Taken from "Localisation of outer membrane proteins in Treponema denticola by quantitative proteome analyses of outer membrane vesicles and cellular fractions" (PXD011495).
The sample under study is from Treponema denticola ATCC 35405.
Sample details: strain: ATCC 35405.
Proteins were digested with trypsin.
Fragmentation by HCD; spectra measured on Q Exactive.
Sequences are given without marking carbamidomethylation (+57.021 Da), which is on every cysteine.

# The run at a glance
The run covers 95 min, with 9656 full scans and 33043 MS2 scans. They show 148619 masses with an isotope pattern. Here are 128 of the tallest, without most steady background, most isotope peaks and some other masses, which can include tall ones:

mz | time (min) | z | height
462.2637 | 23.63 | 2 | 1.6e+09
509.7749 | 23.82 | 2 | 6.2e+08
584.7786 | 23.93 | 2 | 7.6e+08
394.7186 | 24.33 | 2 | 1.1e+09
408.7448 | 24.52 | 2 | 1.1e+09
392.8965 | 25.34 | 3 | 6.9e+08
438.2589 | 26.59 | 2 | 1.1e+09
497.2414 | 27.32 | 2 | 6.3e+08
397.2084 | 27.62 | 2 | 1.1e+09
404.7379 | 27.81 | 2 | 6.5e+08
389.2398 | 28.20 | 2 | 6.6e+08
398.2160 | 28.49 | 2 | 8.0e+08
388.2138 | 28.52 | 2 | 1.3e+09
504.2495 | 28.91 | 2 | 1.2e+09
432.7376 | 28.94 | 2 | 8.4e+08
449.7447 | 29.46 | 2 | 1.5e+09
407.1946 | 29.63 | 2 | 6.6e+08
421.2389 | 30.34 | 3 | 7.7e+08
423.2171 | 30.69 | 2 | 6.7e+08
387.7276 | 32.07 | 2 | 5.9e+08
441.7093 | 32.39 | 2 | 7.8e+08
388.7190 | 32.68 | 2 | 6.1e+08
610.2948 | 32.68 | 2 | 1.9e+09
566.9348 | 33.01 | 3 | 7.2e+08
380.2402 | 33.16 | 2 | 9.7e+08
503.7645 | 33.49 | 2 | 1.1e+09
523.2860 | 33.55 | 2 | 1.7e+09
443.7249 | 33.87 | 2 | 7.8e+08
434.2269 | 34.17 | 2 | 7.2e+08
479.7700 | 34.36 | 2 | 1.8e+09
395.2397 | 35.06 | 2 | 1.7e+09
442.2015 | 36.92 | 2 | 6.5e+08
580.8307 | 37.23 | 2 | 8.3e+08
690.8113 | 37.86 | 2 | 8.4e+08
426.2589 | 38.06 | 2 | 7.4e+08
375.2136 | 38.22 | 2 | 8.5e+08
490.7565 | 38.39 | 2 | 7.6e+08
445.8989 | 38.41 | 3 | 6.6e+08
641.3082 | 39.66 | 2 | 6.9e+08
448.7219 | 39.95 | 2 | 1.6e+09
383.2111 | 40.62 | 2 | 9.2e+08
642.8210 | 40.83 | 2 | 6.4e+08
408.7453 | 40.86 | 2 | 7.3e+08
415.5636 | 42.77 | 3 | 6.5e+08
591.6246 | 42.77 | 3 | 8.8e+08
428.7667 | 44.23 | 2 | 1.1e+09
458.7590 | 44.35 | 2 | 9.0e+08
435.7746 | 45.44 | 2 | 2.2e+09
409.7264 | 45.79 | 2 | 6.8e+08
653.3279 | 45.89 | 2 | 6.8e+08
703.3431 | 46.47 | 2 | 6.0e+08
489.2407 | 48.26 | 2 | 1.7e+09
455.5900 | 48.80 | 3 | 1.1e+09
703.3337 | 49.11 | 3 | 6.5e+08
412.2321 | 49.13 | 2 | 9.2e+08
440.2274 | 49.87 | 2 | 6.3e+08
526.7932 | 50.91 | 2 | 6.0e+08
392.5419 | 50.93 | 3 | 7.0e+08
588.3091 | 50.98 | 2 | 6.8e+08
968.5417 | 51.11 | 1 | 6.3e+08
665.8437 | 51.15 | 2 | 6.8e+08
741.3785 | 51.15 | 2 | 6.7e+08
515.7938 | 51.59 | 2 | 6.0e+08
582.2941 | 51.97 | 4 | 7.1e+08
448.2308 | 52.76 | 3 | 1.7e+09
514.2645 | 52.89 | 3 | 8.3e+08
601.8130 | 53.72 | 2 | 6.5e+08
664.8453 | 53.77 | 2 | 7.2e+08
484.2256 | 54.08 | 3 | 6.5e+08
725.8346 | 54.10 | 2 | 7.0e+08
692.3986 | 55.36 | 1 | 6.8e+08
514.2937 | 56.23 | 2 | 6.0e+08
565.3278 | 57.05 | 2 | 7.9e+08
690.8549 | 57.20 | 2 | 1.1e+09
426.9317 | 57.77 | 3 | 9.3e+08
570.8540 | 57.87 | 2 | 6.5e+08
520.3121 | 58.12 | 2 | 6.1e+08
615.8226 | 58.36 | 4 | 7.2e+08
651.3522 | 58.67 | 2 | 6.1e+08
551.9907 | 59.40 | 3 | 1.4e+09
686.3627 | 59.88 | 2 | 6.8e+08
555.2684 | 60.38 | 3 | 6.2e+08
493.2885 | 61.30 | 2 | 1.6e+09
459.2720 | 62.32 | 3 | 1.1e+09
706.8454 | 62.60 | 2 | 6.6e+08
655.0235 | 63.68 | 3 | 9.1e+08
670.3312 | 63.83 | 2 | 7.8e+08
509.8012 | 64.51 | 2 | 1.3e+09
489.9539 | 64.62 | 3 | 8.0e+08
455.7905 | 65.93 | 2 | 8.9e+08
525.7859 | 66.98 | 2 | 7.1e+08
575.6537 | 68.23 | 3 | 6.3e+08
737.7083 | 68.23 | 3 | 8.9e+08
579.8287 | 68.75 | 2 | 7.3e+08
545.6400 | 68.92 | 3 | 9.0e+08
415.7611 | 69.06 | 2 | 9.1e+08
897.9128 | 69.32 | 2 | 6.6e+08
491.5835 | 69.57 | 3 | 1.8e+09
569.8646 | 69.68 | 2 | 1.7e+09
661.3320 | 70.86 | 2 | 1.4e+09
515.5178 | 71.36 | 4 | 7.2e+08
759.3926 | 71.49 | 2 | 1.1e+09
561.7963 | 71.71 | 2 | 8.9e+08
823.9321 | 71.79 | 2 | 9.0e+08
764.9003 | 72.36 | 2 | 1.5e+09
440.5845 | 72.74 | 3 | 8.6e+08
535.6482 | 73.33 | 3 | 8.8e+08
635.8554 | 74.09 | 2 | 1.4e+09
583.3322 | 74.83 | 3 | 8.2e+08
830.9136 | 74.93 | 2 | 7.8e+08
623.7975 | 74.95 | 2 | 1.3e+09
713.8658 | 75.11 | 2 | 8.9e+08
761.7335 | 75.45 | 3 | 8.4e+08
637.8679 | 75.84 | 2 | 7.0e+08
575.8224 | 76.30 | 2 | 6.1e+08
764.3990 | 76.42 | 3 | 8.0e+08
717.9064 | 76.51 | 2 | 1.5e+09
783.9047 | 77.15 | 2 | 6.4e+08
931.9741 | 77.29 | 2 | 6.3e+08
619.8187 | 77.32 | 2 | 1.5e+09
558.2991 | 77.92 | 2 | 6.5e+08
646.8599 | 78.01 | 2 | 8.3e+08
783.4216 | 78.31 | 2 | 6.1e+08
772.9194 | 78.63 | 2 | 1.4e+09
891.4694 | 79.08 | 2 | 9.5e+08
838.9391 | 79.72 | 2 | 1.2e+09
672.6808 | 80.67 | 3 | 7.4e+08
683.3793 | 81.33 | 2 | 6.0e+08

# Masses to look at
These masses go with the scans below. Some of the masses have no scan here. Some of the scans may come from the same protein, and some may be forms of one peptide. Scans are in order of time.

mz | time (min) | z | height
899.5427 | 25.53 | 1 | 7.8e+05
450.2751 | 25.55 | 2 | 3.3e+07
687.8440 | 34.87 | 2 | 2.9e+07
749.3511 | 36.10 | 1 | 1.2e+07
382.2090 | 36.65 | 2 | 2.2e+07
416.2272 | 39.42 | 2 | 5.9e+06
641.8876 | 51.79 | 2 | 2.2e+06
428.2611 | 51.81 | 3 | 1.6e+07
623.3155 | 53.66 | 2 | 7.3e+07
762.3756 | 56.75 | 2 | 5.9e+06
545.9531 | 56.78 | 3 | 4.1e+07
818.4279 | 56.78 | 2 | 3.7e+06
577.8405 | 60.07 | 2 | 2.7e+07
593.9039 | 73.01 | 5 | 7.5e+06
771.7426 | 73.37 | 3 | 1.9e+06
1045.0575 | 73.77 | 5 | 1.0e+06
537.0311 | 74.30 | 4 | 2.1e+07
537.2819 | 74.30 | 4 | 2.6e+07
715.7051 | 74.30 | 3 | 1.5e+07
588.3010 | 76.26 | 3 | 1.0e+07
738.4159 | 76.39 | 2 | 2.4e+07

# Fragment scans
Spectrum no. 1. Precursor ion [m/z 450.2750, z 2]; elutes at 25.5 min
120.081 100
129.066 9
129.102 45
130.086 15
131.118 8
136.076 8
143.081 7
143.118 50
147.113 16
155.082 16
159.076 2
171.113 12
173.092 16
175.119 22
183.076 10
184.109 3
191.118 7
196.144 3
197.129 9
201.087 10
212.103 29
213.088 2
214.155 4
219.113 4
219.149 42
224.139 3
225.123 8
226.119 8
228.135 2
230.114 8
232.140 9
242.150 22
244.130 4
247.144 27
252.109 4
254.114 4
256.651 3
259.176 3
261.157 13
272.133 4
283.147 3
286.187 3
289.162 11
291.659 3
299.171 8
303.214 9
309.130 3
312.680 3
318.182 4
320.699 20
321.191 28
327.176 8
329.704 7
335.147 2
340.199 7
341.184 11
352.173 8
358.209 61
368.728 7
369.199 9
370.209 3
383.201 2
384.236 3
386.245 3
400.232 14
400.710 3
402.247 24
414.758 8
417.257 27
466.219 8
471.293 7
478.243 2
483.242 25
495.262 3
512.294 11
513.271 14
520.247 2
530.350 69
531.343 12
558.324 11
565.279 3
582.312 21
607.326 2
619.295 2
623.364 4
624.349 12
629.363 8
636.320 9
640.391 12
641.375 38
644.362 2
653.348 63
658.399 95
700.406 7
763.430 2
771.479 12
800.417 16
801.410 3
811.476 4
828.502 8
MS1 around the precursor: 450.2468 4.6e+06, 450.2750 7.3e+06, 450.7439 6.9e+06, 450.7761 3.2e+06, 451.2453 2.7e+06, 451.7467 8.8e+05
Proposed sequence: AGIQLNRK 0.99
Matched peaks: y1 at 147.113 | y2 at 303.214 | y3 at 417.257 | y5 at 658.399 | y5^2 at 329.704 | y6 at 771.479 | y6^2 at 386.245 | y7 at 828.502 | y7^2 at 414.758 | b2 at 129.066 | b3 at 242.150 | b4 at 370.209 | y1-18 at 129.102 | y1-17 at 130.086 | y2-17 at 286.187 | y3-17 at 400.232 | y5-17 at 641.375 | y5-17^2 at 321.191 | y7-17 at 811.476 | b3-18 at 224.139 | a3 at 214.155 | internal-GIQ at 299.171 | internal-LNR at 384.236 | internal-QLNR at 512.294
Further peaks fit a co-eluting peptide: EAAASLPNK, 2+, precursor 450.74. Ions: b2 at 201.087 | y2 at 261.157 | y3 at 358.209 | y4 at 471.293 | y5 at 558.324 | y6 at 629.363

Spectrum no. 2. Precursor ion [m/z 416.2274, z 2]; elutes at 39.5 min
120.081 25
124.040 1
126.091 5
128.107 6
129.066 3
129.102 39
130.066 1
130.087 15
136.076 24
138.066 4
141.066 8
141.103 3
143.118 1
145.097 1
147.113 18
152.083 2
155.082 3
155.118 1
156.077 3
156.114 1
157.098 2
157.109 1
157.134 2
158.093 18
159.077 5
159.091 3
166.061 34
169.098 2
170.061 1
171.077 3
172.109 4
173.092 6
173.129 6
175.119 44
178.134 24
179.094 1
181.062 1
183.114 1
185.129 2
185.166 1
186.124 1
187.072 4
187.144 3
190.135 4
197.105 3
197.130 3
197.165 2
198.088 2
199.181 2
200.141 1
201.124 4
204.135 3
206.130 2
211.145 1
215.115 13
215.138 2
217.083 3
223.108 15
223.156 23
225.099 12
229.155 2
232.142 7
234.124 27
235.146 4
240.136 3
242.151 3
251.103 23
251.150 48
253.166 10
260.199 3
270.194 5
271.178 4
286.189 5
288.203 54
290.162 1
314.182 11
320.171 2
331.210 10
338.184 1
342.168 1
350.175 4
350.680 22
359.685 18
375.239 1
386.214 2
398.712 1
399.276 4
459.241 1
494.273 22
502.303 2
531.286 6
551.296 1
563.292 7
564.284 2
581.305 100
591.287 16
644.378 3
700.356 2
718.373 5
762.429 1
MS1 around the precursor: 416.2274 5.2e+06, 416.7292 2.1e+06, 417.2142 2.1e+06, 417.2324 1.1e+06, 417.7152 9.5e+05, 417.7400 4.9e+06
Proposed sequence: LHSYVGR 0.99
Matched peaks: y1 at 175.119 | y2 at 232.142 | y3 at 331.210 | y4 at 494.273 | y5 at 581.305 | y6^2 at 359.685 | b2 at 251.150 | b3 at 338.184 | y1-18 at 157.109 | y1-17 at 158.093 | y2-17 at 215.115 | y3-17 at 314.182 | y5-18 at 563.292 | y5-17 at 564.284 | y6-18 at 700.356 | y6-18^2 at 350.680 | b3-18 at 320.171 | a2 at 223.156 | internal-VG-28 at 129.102 | internal-VG at 157.098 | internal-HS-28 at 197.105 | internal-SY-28 at 223.108 | internal-HS at 225.099 | internal-SY at 251.103 | internal-SYV at 350.175 | immonium Y at 136.076

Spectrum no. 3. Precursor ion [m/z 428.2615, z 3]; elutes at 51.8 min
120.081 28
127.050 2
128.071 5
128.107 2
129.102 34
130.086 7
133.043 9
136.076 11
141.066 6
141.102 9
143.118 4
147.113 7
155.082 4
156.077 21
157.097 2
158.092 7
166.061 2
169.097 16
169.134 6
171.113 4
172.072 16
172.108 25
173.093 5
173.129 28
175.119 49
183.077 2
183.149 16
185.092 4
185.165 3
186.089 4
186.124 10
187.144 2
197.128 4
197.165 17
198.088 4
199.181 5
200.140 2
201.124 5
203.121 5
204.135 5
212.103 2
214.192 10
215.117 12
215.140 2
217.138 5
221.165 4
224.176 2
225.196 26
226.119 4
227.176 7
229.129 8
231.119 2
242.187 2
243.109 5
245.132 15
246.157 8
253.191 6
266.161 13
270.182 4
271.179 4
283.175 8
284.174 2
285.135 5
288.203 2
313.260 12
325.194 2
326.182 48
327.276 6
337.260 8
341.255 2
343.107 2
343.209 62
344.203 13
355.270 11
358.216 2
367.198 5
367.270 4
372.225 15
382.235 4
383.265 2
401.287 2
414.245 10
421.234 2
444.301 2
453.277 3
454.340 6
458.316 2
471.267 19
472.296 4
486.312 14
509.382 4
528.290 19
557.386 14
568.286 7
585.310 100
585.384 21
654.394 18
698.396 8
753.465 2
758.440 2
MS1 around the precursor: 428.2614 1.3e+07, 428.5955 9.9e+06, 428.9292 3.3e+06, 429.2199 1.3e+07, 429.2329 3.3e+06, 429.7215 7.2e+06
Proposed sequence: KIIMVIGGGAPAR 0.99
Matched peaks: y1 at 175.119 | y2 at 246.157 | y3 at 343.209 | y3^2 at 172.108 | y4 at 414.245 | y5 at 471.267 | y6 at 528.290 | y7 at 585.310 | y8 at 698.396 | b2 at 242.187 | b3 at 355.270 | b4 at 486.312 | b5 at 585.384 | y1-17 at 158.092 | y2-17 at 229.129 | y3-17 at 326.182 | y7-17 at 568.286 | b2-18 at 224.176 | b3-18 at 337.260 | b3-18^2 at 169.134 | a2 at 214.192 | a3 at 327.276 | a4 at 458.316 | a5 at 557.386 | internal-AP-28 at 141.102 | internal-IG-28 at 143.118 | internal-AP at 169.097 | internal-IG at 171.113 | internal-GGG at 172.072 | internal-GGA at 186.089 | internal-II-28 at 199.181 | internal-IM-28 at 217.138 | internal-GAP at 226.119 | internal-II at 227.176 | internal-GGGA at 243.109 | internal-IM at 245.132 | internal-VIG at 270.182 | internal-IMV at 344.203 | internal-IIM at 358.216

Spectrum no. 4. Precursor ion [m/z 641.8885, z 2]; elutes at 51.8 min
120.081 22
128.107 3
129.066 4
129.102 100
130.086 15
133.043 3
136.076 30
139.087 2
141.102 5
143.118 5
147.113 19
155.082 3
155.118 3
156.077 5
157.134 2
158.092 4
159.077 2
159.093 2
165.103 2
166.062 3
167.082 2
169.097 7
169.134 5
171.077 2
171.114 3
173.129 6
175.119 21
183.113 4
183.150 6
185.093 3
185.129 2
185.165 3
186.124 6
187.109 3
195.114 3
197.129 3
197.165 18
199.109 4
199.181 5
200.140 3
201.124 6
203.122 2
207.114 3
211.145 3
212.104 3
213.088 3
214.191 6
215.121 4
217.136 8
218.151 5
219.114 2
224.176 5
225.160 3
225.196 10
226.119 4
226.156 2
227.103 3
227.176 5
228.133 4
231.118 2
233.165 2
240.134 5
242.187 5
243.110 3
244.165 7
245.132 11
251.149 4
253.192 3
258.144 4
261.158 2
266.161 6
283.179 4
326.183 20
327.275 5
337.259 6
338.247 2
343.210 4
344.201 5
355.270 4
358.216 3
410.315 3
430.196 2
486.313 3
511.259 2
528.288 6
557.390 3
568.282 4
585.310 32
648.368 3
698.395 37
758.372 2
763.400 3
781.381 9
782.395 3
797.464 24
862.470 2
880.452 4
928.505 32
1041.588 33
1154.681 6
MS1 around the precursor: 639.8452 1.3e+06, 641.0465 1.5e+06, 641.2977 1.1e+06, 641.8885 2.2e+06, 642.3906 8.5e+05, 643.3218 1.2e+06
Same neutral mass as scan 3, in a different charge state and at about the same time. Recurring here: that scan's b2, b3, b4, y1, y3, y6, y7 and y8.
Proposed sequence: KIIMVIGGGAPAR 0.99
Matched peaks: y1 at 175.119 | y3 at 343.210 | y6 at 528.288 | y7 at 585.310 | y8 at 698.395 | y9 at 797.464 | y10 at 928.505 | y11 at 1041.588 | y12 at 1154.681 | b2 at 242.187 | b3 at 355.270 | b4 at 486.313 | y1-17 at 158.092 | y3-17 at 326.183 | y6-17 at 511.259 | y7-17 at 568.282 | b2-18 at 224.176 | b2-17 at 225.160 | b3-18 at 337.259 | b3-17 at 338.247 | a2 at 214.191 | a3 at 327.275 | internal-GAP at 226.119 | internal-IGG at 228.133 | internal-APA at 240.134 | internal-GGGA at 243.110 | internal-IMV at 344.201 | internal-IIM at 358.216

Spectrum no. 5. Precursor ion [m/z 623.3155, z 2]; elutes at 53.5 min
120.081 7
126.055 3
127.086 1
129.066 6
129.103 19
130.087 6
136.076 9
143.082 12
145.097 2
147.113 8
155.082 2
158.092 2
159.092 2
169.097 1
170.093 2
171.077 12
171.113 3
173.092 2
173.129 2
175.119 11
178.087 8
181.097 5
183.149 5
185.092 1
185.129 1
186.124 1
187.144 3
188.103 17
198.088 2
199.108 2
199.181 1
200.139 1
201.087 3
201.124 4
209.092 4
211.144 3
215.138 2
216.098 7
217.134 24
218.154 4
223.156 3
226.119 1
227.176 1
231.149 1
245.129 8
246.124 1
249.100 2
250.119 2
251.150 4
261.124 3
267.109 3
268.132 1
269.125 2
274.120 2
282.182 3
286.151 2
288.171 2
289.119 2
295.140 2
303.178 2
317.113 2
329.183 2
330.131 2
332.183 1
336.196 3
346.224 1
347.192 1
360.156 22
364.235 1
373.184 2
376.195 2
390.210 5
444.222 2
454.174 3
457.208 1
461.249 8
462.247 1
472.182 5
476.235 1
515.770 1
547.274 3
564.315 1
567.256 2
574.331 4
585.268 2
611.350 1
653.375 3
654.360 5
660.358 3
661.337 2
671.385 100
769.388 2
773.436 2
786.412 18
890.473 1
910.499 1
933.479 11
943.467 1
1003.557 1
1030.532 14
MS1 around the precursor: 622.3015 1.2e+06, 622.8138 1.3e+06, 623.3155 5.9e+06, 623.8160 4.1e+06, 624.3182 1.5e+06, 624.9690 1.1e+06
Proposed sequence: NTPFDPIASQR 0.99
Matched peaks: y1 at 175.119 | y2 at 303.178 | y3 at 390.210 | y4 at 461.249 | y5 at 574.331 | y6 at 671.385 | y6^2 at 336.196 | y7 at 786.412 | y8 at 933.479 | y9 at 1030.532 | y9^2 at 515.770 | b2 at 216.098 | y1-17 at 158.092 | y2-17 at 286.151 | y3-17 at 373.184 | y4-17 at 444.222 | y6-18 at 653.375 | y6-17 at 654.360 | y7-17 at 769.388 | b2-18 at 198.088 | b3-18 at 295.140 | a2 at 188.103 | internal-TP-28 at 171.113 | internal-TP-18 at 181.097 | internal-PI-28 at 183.149 | internal-IA at 185.129 | internal-TP at 199.108 | internal-PI at 211.144 | internal-PF-28 at 217.134 | internal-PF at 245.129 | internal-PIA at 282.182 | internal-PFD at 360.156 | internal-PFDP at 457.208 | immonium F at 120.081

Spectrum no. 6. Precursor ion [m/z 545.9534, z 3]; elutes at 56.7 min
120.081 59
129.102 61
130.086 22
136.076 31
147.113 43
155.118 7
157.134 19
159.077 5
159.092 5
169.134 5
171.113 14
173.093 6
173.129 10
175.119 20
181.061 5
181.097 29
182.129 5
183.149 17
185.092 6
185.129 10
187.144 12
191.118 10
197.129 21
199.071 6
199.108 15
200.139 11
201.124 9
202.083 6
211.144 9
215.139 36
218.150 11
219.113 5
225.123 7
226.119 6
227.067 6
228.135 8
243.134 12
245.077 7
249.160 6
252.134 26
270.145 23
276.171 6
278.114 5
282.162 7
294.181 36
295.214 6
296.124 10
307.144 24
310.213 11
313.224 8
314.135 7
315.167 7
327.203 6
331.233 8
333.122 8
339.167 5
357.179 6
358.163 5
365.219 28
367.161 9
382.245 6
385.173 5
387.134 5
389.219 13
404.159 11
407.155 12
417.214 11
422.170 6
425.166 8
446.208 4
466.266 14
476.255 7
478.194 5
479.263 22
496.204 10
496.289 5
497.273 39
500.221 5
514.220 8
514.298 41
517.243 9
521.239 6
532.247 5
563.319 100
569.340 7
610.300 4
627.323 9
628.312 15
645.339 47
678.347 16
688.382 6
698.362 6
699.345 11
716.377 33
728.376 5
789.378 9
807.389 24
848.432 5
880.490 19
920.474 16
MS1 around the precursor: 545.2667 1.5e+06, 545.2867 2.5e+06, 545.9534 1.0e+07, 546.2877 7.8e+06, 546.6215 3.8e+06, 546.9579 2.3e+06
Proposed sequence: KALSNMAIEDPTAFK 0.99
Matched peaks: y1 at 147.113 | y2 at 294.181 | y3 at 365.219 | y4 at 466.266 | y5 at 563.319 | y5^2 at 282.162 | y6 at 678.347 | y7 at 807.389 | y8 at 920.474 | b2 at 200.139 | b3 at 313.224 | b5 at 514.298 | b6 at 645.339 | b7 at 716.377 | y1-18 at 129.102 | y1-17 at 130.086 | y2-18 at 276.171 | y4-17^2 at 225.123 | y7-18 at 789.378 | b2-18 at 182.129 | b3-18 at 295.214 | b4-18 at 382.245 | b5-18 at 496.289 | b5-17 at 497.273 | b6-18 at 627.323 | b6-17 at 628.312 | b7-18 at 698.362 | b7-17 at 699.345 | a7 at 688.382 | internal-AL-28 at 157.134 | internal-PT-28 at 171.113 | internal-TA at 173.093 | internal-LS-28 at 173.129 | internal-PT-18 at 181.097 | internal-AL at 185.129 | internal-AF-28 at 191.118 | internal-PT at 199.108 | internal-LS at 201.124 | internal-SN at 202.083 | internal-IE-28 at 215.139 | internal-AF at 219.113 | internal-ED-18 at 227.067 | internal-IE at 243.134 | internal-ED at 245.077 | internal-PTA-18 at 252.134 | internal-PTA at 270.145 | internal-DPT-18 at 296.124 | internal-DPT at 314.135 | internal-LSN at 315.167 | internal-SNM at 333.122 | internal-IED at 358.163 | internal-DPTA at 385.173 | internal-SNMA at 404.159 | internal-PTAF at 417.214 | internal-LSNM at 446.208 | immonium F at 120.081

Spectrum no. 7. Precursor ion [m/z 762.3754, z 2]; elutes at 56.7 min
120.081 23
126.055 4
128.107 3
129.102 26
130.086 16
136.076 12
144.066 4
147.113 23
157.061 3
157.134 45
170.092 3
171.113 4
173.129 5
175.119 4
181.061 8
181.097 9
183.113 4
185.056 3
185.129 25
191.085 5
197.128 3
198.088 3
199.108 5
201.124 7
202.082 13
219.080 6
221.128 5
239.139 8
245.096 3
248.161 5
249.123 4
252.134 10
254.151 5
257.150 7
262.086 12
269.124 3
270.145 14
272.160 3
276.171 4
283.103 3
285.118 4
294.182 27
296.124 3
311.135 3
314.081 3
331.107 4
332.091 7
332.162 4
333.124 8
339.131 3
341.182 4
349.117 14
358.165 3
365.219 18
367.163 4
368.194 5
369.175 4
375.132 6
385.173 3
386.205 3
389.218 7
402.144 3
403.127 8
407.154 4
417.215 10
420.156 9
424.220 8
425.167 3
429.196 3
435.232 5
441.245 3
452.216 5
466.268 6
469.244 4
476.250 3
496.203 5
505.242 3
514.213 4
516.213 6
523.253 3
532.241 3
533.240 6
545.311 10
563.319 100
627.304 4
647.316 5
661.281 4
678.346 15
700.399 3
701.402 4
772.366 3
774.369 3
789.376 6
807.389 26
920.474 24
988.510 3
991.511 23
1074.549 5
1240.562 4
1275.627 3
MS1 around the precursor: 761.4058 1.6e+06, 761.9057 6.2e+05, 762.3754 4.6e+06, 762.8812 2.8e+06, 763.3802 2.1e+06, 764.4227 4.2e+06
Compared with scan 6, the neutral mass is about 112.10 Da lighter. The peaks in common include that scan's y1, y2, y3, y4, y5, y6, y7 and y8. Shifted by that mass: that scan's b6 to 533.240 (b5 here).
Proposed sequence: ALSNM(+15.99)AIEDPTAFK 0.99
Matched peaks: y1 at 147.113 | y2 at 294.182 | y3 at 365.219 | y4 at 466.268 | y5 at 563.319 | y6 at 678.346 | y7 at 807.389 | y8 at 920.474 | y9 at 991.511 | b2 at 185.129 | b3 at 272.160 | b4 at 386.205 | b5 at 533.240 | y1-18 at 129.102 | y1-17 at 130.086 | y2-18 at 276.171 | y5-18 at 545.311 | y7-18 at 789.376 | y10-64 at 1074.549 | y12-64 at 1275.627 | b3-18 at 254.151 | b4-18 at 368.194 | b4-17 at 369.175 | b5-64 at 469.244 | b5-17 at 516.213 | a2 at 157.134 | a5 at 505.242 | internal-PT-28 at 171.113 | internal-LS-28 at 173.129 | internal-PT-18 at 181.097 | internal-LS-18 at 183.113 | internal-M(+15.99)A-28 at 191.085 | internal-PT at 199.108 | internal-LS at 201.124 | internal-SN at 202.082 | internal-M(+15.99)A at 219.080 | internal-PTA-18 at 252.134 | internal-NM(+15.99) at 262.086 | internal-PTA at 270.145 | internal-SNM(+15.99)-18 at 331.107 | internal-M(+15.99)AI at 332.162 | internal-NM(+15.99)A at 333.124 | internal-SNM(+15.99) at 349.117 | internal-DPTA at 385.173 | internal-PTAF at 417.215 | internal-SNM(+15.99)A at 420.156 | internal-AIED at 429.196 | immonium F at 120.081

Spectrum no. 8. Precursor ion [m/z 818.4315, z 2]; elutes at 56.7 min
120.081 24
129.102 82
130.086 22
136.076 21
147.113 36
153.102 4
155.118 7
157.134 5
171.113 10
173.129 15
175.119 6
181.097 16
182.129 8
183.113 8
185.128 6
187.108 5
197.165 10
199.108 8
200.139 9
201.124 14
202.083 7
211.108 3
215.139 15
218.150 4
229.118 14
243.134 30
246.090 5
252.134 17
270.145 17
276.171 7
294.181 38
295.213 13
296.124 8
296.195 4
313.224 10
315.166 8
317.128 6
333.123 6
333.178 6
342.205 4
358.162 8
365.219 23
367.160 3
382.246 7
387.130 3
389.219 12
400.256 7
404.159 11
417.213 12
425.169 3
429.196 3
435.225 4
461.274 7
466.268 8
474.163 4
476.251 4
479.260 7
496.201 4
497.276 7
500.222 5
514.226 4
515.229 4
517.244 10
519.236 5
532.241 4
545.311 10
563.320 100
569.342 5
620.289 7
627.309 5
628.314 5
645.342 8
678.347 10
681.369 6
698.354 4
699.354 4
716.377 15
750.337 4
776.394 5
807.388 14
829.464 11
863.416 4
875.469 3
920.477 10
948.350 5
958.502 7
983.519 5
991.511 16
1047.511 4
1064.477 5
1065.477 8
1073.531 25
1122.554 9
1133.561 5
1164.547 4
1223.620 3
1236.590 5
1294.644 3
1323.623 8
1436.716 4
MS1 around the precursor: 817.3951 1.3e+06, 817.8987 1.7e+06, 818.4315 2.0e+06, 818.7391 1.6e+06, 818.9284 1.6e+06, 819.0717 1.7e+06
Same neutral mass as scan 6, in a different charge state and at about the same time. Recurring here: that scan's y1, y2, y3, y4, y5, y6, y7 and y8.
Proposed sequence: KALSNMAIEDPTAFK 0.90
Matched peaks: y1 at 147.113 | y2 at 294.181 | y3 at 365.219 | y4 at 466.268 | y5 at 563.320 | y6 at 678.347 | y7 at 807.388 | y8 at 920.477 | y9 at 991.511 | y10 at 1122.554 | y11 at 1236.590 | y12 at 1323.623 | y13 at 1436.716 | b2 at 200.139 | b3 at 313.224 | b4 at 400.256 | b6 at 645.342 | b7 at 716.377 | b8 at 829.464 | b9 at 958.502 | b10 at 1073.531 | y1-18 at 129.102 | y1-17 at 130.086 | y2-18 at 276.171 | y5-18 at 545.311 | b2-18 at 182.129 | b2-17 at 183.113 | b3-18 at 295.213 | b3-17 at 296.195 | b4-18 at 382.246 | b5-17 at 497.276 | b6-17 at 628.314 | b7-17 at 699.354 | b12-18^2 at 627.309 | internal-AL-28 at 157.134 | internal-PT-28 at 171.113 | internal-LS-28 at 173.129 | internal-PT-18 at 181.097 | internal-AL at 185.128 | internal-PT at 199.108 | internal-LS at 201.124 | internal-SN at 202.083 | internal-NM at 246.090 | internal-PTA-18 at 252.134 | internal-PTA at 270.145 | internal-LSN at 315.166 | internal-NMA at 317.128 | internal-SNM at 333.123 | internal-IED at 358.162 | internal-SNMA at 404.159 | internal-PTAF at 417.213 | internal-AIED at 429.196 | immonium F at 120.081
Further peaks fit a co-eluting peptide: IEVEVSDIETGEGEK, 2+, precursor 817.40. Ions: b2 at 243.134 | y3 at 333.178 | b3 at 342.205 | y6 at 620.289 | y10 at 1064.477

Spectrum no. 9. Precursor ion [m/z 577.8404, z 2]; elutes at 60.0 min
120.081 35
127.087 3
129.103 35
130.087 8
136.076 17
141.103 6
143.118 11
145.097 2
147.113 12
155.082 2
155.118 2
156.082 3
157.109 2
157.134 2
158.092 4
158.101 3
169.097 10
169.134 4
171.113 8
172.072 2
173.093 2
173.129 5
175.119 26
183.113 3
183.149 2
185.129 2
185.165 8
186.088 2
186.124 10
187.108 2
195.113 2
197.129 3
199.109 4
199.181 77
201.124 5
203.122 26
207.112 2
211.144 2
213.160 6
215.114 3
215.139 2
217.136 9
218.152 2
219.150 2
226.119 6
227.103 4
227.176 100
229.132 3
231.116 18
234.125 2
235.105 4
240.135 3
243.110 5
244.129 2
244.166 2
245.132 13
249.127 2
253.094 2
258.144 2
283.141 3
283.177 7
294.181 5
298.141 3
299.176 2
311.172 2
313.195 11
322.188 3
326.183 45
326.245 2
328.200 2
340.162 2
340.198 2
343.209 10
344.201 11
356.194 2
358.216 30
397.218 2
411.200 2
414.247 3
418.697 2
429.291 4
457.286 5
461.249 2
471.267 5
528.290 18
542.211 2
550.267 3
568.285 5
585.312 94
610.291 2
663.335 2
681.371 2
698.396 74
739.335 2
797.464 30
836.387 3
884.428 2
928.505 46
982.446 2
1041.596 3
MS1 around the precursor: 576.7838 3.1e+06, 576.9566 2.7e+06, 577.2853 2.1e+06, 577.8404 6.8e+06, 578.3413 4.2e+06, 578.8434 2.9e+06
Against scan 4, this peptide measures about 128.10 Da lighter. Shared peaks include that scan's y1, y3, y6, y7, y8, y9, y10 and y11. Moved by the same mass: scan 4's b3 to 227.176 (b2 here), b4 to 358.216 (b3 here).
Proposed sequence: IIMVIGGGAPAR 0.99
Matched peaks: y1 at 175.119 | y3 at 343.209 | y4 at 414.247 | y5 at 471.267 | y6 at 528.290 | y7 at 585.312 | y8 at 698.396 | y9 at 797.464 | y10 at 928.505 | y11 at 1041.596 | b2 at 227.176 | b3 at 358.216 | b4 at 457.286 | y1-18 at 157.109 | y1-17 at 158.092 | y2-17 at 229.132 | y3-17 at 326.183 | y4-17 at 397.218 | y7-17 at 568.285 | y8-17 at 681.371 | a2 at 199.181 | a4 at 429.291 | internal-AP-28 at 141.103 | internal-IG-28 at 143.118 | internal-AP at 169.097 | internal-IG at 171.113 | internal-GGG at 172.072 | internal-VI-28 at 185.165 | internal-GGA at 186.088 | internal-MV-28 at 203.122 | internal-VI at 213.160 | internal-IM-28 at 217.136 | internal-GAP at 226.119 | internal-MV at 231.116 | internal-APA at 240.135 | internal-GGGA at 243.110 | internal-IM at 245.132 | internal-GGAP at 283.141 | internal-IMV at 344.201

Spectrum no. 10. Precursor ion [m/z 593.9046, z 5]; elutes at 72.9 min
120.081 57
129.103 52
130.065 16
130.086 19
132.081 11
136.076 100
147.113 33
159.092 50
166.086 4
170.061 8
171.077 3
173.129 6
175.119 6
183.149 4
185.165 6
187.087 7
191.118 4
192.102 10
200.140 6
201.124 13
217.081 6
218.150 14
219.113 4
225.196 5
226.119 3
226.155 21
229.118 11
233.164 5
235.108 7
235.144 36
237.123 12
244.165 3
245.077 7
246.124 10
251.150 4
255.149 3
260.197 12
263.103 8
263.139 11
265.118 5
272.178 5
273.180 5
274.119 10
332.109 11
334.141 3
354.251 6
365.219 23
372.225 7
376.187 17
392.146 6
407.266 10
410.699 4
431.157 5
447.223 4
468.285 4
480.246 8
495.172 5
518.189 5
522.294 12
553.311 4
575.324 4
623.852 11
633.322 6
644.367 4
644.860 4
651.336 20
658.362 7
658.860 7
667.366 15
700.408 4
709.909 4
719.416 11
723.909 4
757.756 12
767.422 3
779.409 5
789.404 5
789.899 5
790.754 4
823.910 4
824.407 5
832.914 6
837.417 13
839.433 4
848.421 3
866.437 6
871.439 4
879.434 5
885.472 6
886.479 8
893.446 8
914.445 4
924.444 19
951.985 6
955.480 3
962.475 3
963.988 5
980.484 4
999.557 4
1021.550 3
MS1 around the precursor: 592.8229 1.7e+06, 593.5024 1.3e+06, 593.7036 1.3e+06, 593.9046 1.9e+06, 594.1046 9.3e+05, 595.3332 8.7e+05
Proposed sequence: VYTDDPKKNPEARPIDSISWEDFIK isolated at M+2 0.99
Matched peaks: y1 at 147.113 | y2 at 260.197 | y3 at 407.266 | y4 at 522.294 | y5 at 651.336 | y6 at 837.417 | y7 at 924.444 | y16^2 at 951.985 | y20^3 at 790.754 | y24^3 at 955.480 | b2 at 263.139 | b17^2 at 963.988 | y1-18 at 129.103 | y1-17 at 130.086 | y5-18 at 633.322 | y6-17^2 at 410.699 | a2 at 235.144 | internal-SI-28 at 173.129 | internal-SI at 201.124 | internal-TD at 217.081 | internal-PK at 226.155 | internal-ID at 229.118 | internal-DF-28 at 235.108 | internal-YT-28 at 237.123 | internal-ED at 245.077 | internal-SW-28 at 246.124 | internal-DF at 263.103 | internal-YT at 265.118 | internal-SW at 274.119 | internal-TDD at 332.109 | internal-PKK at 354.251 | internal-DFI at 376.187 | internal-EDF at 392.146 | internal-WED at 431.157 | internal-YTDD at 495.172 | internal-SWED at 518.189 | immonium F at 120.081 | immonium Y at 136.076 | immonium W at 159.092

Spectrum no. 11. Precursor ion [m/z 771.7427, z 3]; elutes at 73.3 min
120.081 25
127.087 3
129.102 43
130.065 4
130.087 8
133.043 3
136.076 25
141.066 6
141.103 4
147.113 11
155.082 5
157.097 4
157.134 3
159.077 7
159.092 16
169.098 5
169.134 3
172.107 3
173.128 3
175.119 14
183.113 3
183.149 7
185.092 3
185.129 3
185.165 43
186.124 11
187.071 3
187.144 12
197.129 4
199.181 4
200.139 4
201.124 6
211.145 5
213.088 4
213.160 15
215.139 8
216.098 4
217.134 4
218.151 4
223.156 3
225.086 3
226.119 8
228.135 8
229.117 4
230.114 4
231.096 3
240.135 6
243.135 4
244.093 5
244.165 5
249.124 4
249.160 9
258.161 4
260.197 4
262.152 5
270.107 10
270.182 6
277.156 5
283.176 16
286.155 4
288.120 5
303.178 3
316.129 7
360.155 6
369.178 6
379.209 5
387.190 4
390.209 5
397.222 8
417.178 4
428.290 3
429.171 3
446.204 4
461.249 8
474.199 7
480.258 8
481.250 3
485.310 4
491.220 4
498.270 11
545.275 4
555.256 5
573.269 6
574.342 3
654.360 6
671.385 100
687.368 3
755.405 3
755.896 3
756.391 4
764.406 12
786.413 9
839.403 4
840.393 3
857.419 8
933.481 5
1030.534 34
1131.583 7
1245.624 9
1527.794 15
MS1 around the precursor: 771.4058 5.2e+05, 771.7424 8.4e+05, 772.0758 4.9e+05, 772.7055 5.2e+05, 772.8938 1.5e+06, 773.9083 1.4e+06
Proposed sequence: IVGTEWVPGKNTPFDPIASQR isolated at M+1 0.99
Matched peaks: y1 at 175.119 | y2 at 303.178 | y3 at 390.209 | y4 at 461.249 | y6 at 671.385 | y7 at 786.413 | y8 at 933.481 | y9 at 1030.534 | y10 at 1131.583 | y11 at 1245.624 | y12^2 at 687.368 | y14 at 1527.794 | y14^2 at 764.406 | b2 at 213.160 | b3 at 270.182 | y2-17 at 286.155 | y6-17 at 654.360 | a2 at 185.165 | internal-PG-28 at 127.087 | internal-VG-28 at 129.102 | internal-GT-18 at 141.066 | internal-PG at 155.082 | internal-VG at 157.097 | internal-IA-28 at 157.134 | internal-GT at 159.077 | internal-VP-28 at 169.134 | internal-PI-28 at 183.149 | internal-DP-28 at 185.092 | internal-IA at 185.129 | internal-GK at 186.124 | internal-VP at 197.129 | internal-PI at 211.145 | internal-DP at 213.088 | internal-NT at 216.098 | internal-TE at 231.096 | internal-GTE-18 at 270.107 | internal-PGK at 283.176 | internal-GTE at 288.120 | internal-EW at 316.129 | internal-PFD at 360.155 | internal-VGTE at 387.190 | internal-PGKN at 397.222 | internal-TEW at 417.178 | internal-GTEW at 474.199 | internal-PGKNT at 498.270 | immonium F at 120.081 | immonium W at 159.092

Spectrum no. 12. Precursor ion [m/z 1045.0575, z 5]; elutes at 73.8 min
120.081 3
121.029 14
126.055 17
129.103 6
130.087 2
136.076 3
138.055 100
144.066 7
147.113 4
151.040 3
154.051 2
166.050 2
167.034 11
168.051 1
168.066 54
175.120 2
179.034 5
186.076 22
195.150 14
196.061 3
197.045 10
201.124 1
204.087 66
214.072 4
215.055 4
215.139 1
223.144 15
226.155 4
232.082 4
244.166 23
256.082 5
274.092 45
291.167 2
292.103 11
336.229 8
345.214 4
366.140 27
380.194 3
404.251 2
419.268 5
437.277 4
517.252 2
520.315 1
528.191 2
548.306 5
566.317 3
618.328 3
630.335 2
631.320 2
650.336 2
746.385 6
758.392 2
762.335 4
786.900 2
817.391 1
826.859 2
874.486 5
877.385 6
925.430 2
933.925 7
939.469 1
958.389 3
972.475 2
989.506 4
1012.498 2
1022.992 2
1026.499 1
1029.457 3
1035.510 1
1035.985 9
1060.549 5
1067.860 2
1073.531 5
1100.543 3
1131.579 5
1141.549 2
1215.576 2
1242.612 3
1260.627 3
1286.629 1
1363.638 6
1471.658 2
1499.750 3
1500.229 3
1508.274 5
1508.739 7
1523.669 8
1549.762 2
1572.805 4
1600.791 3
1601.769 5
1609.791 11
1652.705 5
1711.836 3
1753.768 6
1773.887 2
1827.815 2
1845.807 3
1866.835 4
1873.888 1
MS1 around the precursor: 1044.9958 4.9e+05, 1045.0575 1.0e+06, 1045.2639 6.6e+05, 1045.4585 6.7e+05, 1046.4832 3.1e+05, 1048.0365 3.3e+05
Proposed sequence: no peptide assigned

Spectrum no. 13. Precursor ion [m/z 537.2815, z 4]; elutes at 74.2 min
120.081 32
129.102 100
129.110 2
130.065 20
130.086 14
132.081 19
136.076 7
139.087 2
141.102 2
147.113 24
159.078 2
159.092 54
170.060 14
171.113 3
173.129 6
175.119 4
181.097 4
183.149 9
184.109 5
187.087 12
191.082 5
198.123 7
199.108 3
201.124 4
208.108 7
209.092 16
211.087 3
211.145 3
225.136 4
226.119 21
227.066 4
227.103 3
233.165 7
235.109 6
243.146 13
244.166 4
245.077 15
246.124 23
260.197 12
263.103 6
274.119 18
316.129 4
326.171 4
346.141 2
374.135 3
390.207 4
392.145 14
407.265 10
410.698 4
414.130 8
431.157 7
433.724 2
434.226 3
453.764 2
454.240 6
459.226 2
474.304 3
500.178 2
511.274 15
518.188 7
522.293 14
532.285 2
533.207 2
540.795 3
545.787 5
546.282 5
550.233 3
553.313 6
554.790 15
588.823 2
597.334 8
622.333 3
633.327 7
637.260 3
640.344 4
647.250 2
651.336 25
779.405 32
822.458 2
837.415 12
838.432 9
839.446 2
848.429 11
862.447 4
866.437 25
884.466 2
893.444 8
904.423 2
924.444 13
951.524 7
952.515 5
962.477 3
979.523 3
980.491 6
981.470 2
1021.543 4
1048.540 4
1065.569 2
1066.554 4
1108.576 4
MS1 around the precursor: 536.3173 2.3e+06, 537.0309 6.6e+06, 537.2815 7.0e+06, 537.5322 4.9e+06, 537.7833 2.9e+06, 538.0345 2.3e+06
Proposed sequence: KNPEARPIDSISWEDFIK isolated at M+1 0.99
Matched peaks: y1 at 147.113 | y2 at 260.197 | y3 at 407.265 | y4 at 522.293 | y5 at 651.336 | y5^2 at 326.171 | y6 at 837.415 | y7 at 924.444 | b2 at 243.146 | b8^2 at 453.764 | b9 at 1021.543 | b9^2 at 511.274 | b10 at 1108.576 | b10^2 at 554.790 | y1-18 at 129.102 | y1-17 at 130.086 | y5-18 at 633.327 | y6-17^2 at 410.698 | b2-18 at 225.136 | b2-17 at 226.119 | b10-18^2 at 545.787 | b10-17^2 at 546.282 | internal-EDF-18 at 374.135 | internal-EDF at 392.145 | internal-WED at 431.157 | internal-PEAR at 454.240 | internal-SWED at 518.188 | immonium F at 120.081 | immonium W at 159.092

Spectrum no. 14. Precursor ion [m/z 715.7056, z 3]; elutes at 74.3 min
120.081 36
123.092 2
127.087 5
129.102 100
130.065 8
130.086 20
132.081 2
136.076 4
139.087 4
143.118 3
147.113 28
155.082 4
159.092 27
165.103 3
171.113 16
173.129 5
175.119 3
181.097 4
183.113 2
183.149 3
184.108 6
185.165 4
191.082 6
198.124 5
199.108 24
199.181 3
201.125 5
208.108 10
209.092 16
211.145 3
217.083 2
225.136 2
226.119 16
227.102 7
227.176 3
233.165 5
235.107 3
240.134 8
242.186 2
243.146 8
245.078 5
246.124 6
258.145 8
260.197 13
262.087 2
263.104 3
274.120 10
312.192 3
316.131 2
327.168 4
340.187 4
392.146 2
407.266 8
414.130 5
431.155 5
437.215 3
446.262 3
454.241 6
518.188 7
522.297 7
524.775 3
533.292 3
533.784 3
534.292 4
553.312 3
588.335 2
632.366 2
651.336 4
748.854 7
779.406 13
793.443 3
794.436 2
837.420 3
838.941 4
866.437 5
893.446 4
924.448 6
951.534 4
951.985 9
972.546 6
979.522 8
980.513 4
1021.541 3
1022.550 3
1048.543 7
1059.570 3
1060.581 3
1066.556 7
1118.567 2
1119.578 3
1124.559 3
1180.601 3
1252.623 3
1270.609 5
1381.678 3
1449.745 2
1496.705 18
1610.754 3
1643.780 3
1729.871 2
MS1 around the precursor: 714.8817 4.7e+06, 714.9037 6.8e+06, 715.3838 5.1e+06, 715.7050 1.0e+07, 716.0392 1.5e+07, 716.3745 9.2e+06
Proposed sequence: KNPEARPIDSISWEDFIK 0.99
Matched peaks: y1 at 147.113 | y2 at 260.197 | y3 at 407.266 | y4 at 522.297 | y5 at 651.336 | y6 at 837.420 | y7 at 924.448 | y9 at 1124.559 | y12 at 1449.745 | y14^2 at 838.941 | y16^2 at 951.985 | b2 at 243.146 | b7 at 793.443 | b9 at 1021.541 | y1-18 at 129.102 | y1-17 at 130.086 | y2-18 at 242.186 | b2-18 at 225.136 | b2-17 at 226.119 | internal-EDF at 392.146 | internal-WED at 431.155 | internal-PEAR at 454.241 | internal-SWED at 518.188 | immonium F at 120.081 | immonium W at 159.092 | b9 M+1 at 1022.550

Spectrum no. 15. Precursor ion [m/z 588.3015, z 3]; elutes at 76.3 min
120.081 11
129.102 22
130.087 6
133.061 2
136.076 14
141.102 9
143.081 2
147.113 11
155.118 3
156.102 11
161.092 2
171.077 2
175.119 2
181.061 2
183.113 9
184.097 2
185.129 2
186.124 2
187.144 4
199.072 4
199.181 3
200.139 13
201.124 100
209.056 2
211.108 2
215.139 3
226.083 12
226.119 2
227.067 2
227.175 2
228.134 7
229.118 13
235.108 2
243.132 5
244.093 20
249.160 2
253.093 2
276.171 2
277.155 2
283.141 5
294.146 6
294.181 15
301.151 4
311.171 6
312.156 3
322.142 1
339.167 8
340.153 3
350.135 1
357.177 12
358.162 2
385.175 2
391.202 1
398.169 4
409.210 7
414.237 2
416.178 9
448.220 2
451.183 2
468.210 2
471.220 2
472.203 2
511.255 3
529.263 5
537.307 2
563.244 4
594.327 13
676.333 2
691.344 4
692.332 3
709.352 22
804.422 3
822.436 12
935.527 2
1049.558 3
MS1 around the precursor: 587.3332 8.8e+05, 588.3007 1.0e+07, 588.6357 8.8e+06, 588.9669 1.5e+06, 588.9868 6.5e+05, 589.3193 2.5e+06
Proposed sequence: DIENLENILN(+0.98)GKDFK 0.99
Matched peaks: y1 at 147.113 | y2 at 294.181 | y3 at 409.210 | y4 at 537.307 | y5 at 594.327 | y6 at 709.352 | y7 at 822.436 | y8 at 935.527 | y9 at 1049.558 | b2 at 229.118 | b3 at 358.162 | b4 at 472.203 | y1-18 at 129.102 | y1-17 at 130.087 | y2-18 at 276.171 | y2-17 at 277.155 | y3-18 at 391.202 | y6-18 at 691.344 | y6-17 at 692.332 | y7-18 at 804.422 | b2-18 at 211.108 | b3-18 at 340.153 | a2 at 201.124 | internal-GK at 186.124 | internal-IL-28 at 199.181 | internal-NL-28 at 200.139 | internal-IE-28 at 215.139 | internal-EN-18 at 226.083 | internal-IL at 227.175 | internal-NL at 228.134 | internal-IE at 243.132 | internal-EN at 244.093 | internal-N(+0.98)GK at 301.151 | internal-IEN-18 at 339.167 | internal-IEN at 357.177 | internal-LN(+0.98)GK at 414.237 | internal-N(+0.98)GKD at 416.178 | internal-GKDF at 448.220 | internal-NLEN at 471.220 | immonium F at 120.081

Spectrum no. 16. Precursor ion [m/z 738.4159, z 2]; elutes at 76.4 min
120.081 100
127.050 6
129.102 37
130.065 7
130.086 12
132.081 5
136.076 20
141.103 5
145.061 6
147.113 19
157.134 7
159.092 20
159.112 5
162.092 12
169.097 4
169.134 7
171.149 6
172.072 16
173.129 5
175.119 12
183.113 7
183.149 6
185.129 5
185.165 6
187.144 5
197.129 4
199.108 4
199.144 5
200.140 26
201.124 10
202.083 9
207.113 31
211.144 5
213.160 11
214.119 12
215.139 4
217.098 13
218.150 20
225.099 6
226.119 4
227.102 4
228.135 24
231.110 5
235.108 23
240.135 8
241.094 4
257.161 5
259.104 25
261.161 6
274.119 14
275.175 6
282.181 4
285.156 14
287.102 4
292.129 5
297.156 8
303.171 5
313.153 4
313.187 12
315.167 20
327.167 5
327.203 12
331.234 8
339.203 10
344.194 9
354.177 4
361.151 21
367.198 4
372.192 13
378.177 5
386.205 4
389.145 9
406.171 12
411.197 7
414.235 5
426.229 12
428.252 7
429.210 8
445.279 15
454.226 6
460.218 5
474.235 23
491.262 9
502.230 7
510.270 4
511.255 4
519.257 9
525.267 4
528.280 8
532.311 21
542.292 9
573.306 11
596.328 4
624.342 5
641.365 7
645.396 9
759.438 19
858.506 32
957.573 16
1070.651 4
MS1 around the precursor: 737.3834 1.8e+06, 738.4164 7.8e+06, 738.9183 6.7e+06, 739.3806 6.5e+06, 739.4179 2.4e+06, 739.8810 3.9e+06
Proposed sequence: FSGNLVVNLSNIAK 0.99
Matched peaks: y1 at 147.113 | y2 at 218.150 | y3 at 331.234 | y4 at 445.279 | y5 at 532.311 | y6 at 645.396 | y7 at 759.438 | y8 at 858.506 | y9 at 957.573 | y10 at 1070.651 | b2 at 235.108 | b3 at 292.129 | b4 at 406.171 | b5 at 519.257 | y1-18 at 129.102 | y1-17 at 130.086 | y2-18 at 200.140 | y2-17 at 201.124 | y4-17 at 428.252 | b2-18 at 217.098 | b3-18 at 274.119 | b4-17 at 389.145 | b5-17 at 502.230 | a2 at 207.113 | a4 at 378.177 | a5 at 491.262 | internal-SGN-18 at 241.094 | internal-SGN at 259.104 | internal-GNL at 285.156 | internal-NLS-18 at 297.156 | internal-VVN at 313.187 | internal-NLS at 315.167 | internal-NLV at 327.203 | internal-SNIA at 386.205 | internal-VNLS at 414.235 | internal-NLSN at 429.210 | immonium F at 120.081

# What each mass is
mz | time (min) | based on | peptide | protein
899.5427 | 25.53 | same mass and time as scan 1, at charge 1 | AGIQLNRK | rplT
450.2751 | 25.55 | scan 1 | AGIQLNRK | rplT
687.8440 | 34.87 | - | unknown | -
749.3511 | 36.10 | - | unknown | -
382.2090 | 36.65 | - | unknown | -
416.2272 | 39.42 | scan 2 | LHSYVGR | rplT
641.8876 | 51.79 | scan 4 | KIIMVIGGGAPAR | Uridylate kinase (Q73KY2)
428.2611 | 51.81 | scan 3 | KIIMVIGGGAPAR | Uridylate kinase (Q73KY2)
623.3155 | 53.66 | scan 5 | NTPFDPIASQR | Uridylate kinase (Q73KY2)
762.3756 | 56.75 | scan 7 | ALSNM(+15.99)AIEDPTAFK | rplT
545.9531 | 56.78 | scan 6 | KALSNMAIEDPTAFK | rplT
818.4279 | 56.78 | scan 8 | KALSNMAIEDPTAFK | rplT
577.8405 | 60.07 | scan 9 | IIMVIGGGAPAR | Uridylate kinase (Q73KY2)
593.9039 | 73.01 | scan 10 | VYTDDPKKNPEARPIDSISWEDFIK isolated at M+2 | Uridylate kinase (Q73KY2)
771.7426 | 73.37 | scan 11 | IVGTEWVPGKNTPFDPIASQR isolated at M+1 | Uridylate kinase (Q73KY2)
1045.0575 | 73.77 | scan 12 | unknown | -
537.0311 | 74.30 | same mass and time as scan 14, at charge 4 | KNPEARPIDSISWEDFIK | Uridylate kinase (Q73KY2)
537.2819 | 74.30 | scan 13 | KNPEARPIDSISWEDFIK isolated at M+1 | Uridylate kinase (Q73KY2)
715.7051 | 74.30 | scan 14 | KNPEARPIDSISWEDFIK | Uridylate kinase (Q73KY2)
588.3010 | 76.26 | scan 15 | DIENLENILN(+0.98)GKDFK | Uridylate kinase (Q73KY2)
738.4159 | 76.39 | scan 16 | FSGNLVVNLSNIAK | Uridylate kinase (Q73KY2)

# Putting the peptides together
- Scans 1, 2, 6, 7 and 8: 4 peptides of Large ribosomal subunit protein bL20 (rplT, Q73KR3). These scans cover residues 44-50 and 86-107 of its 119 residues.
- Scans 3, 4, 5, 9, 10, 11, 13, 14, 15 and 16: 8 peptides of Uridylate kinase (TDE_2085, Q73KY2). These scans cover residues 40-52, 138-197 and 212-226 of its 231 residues.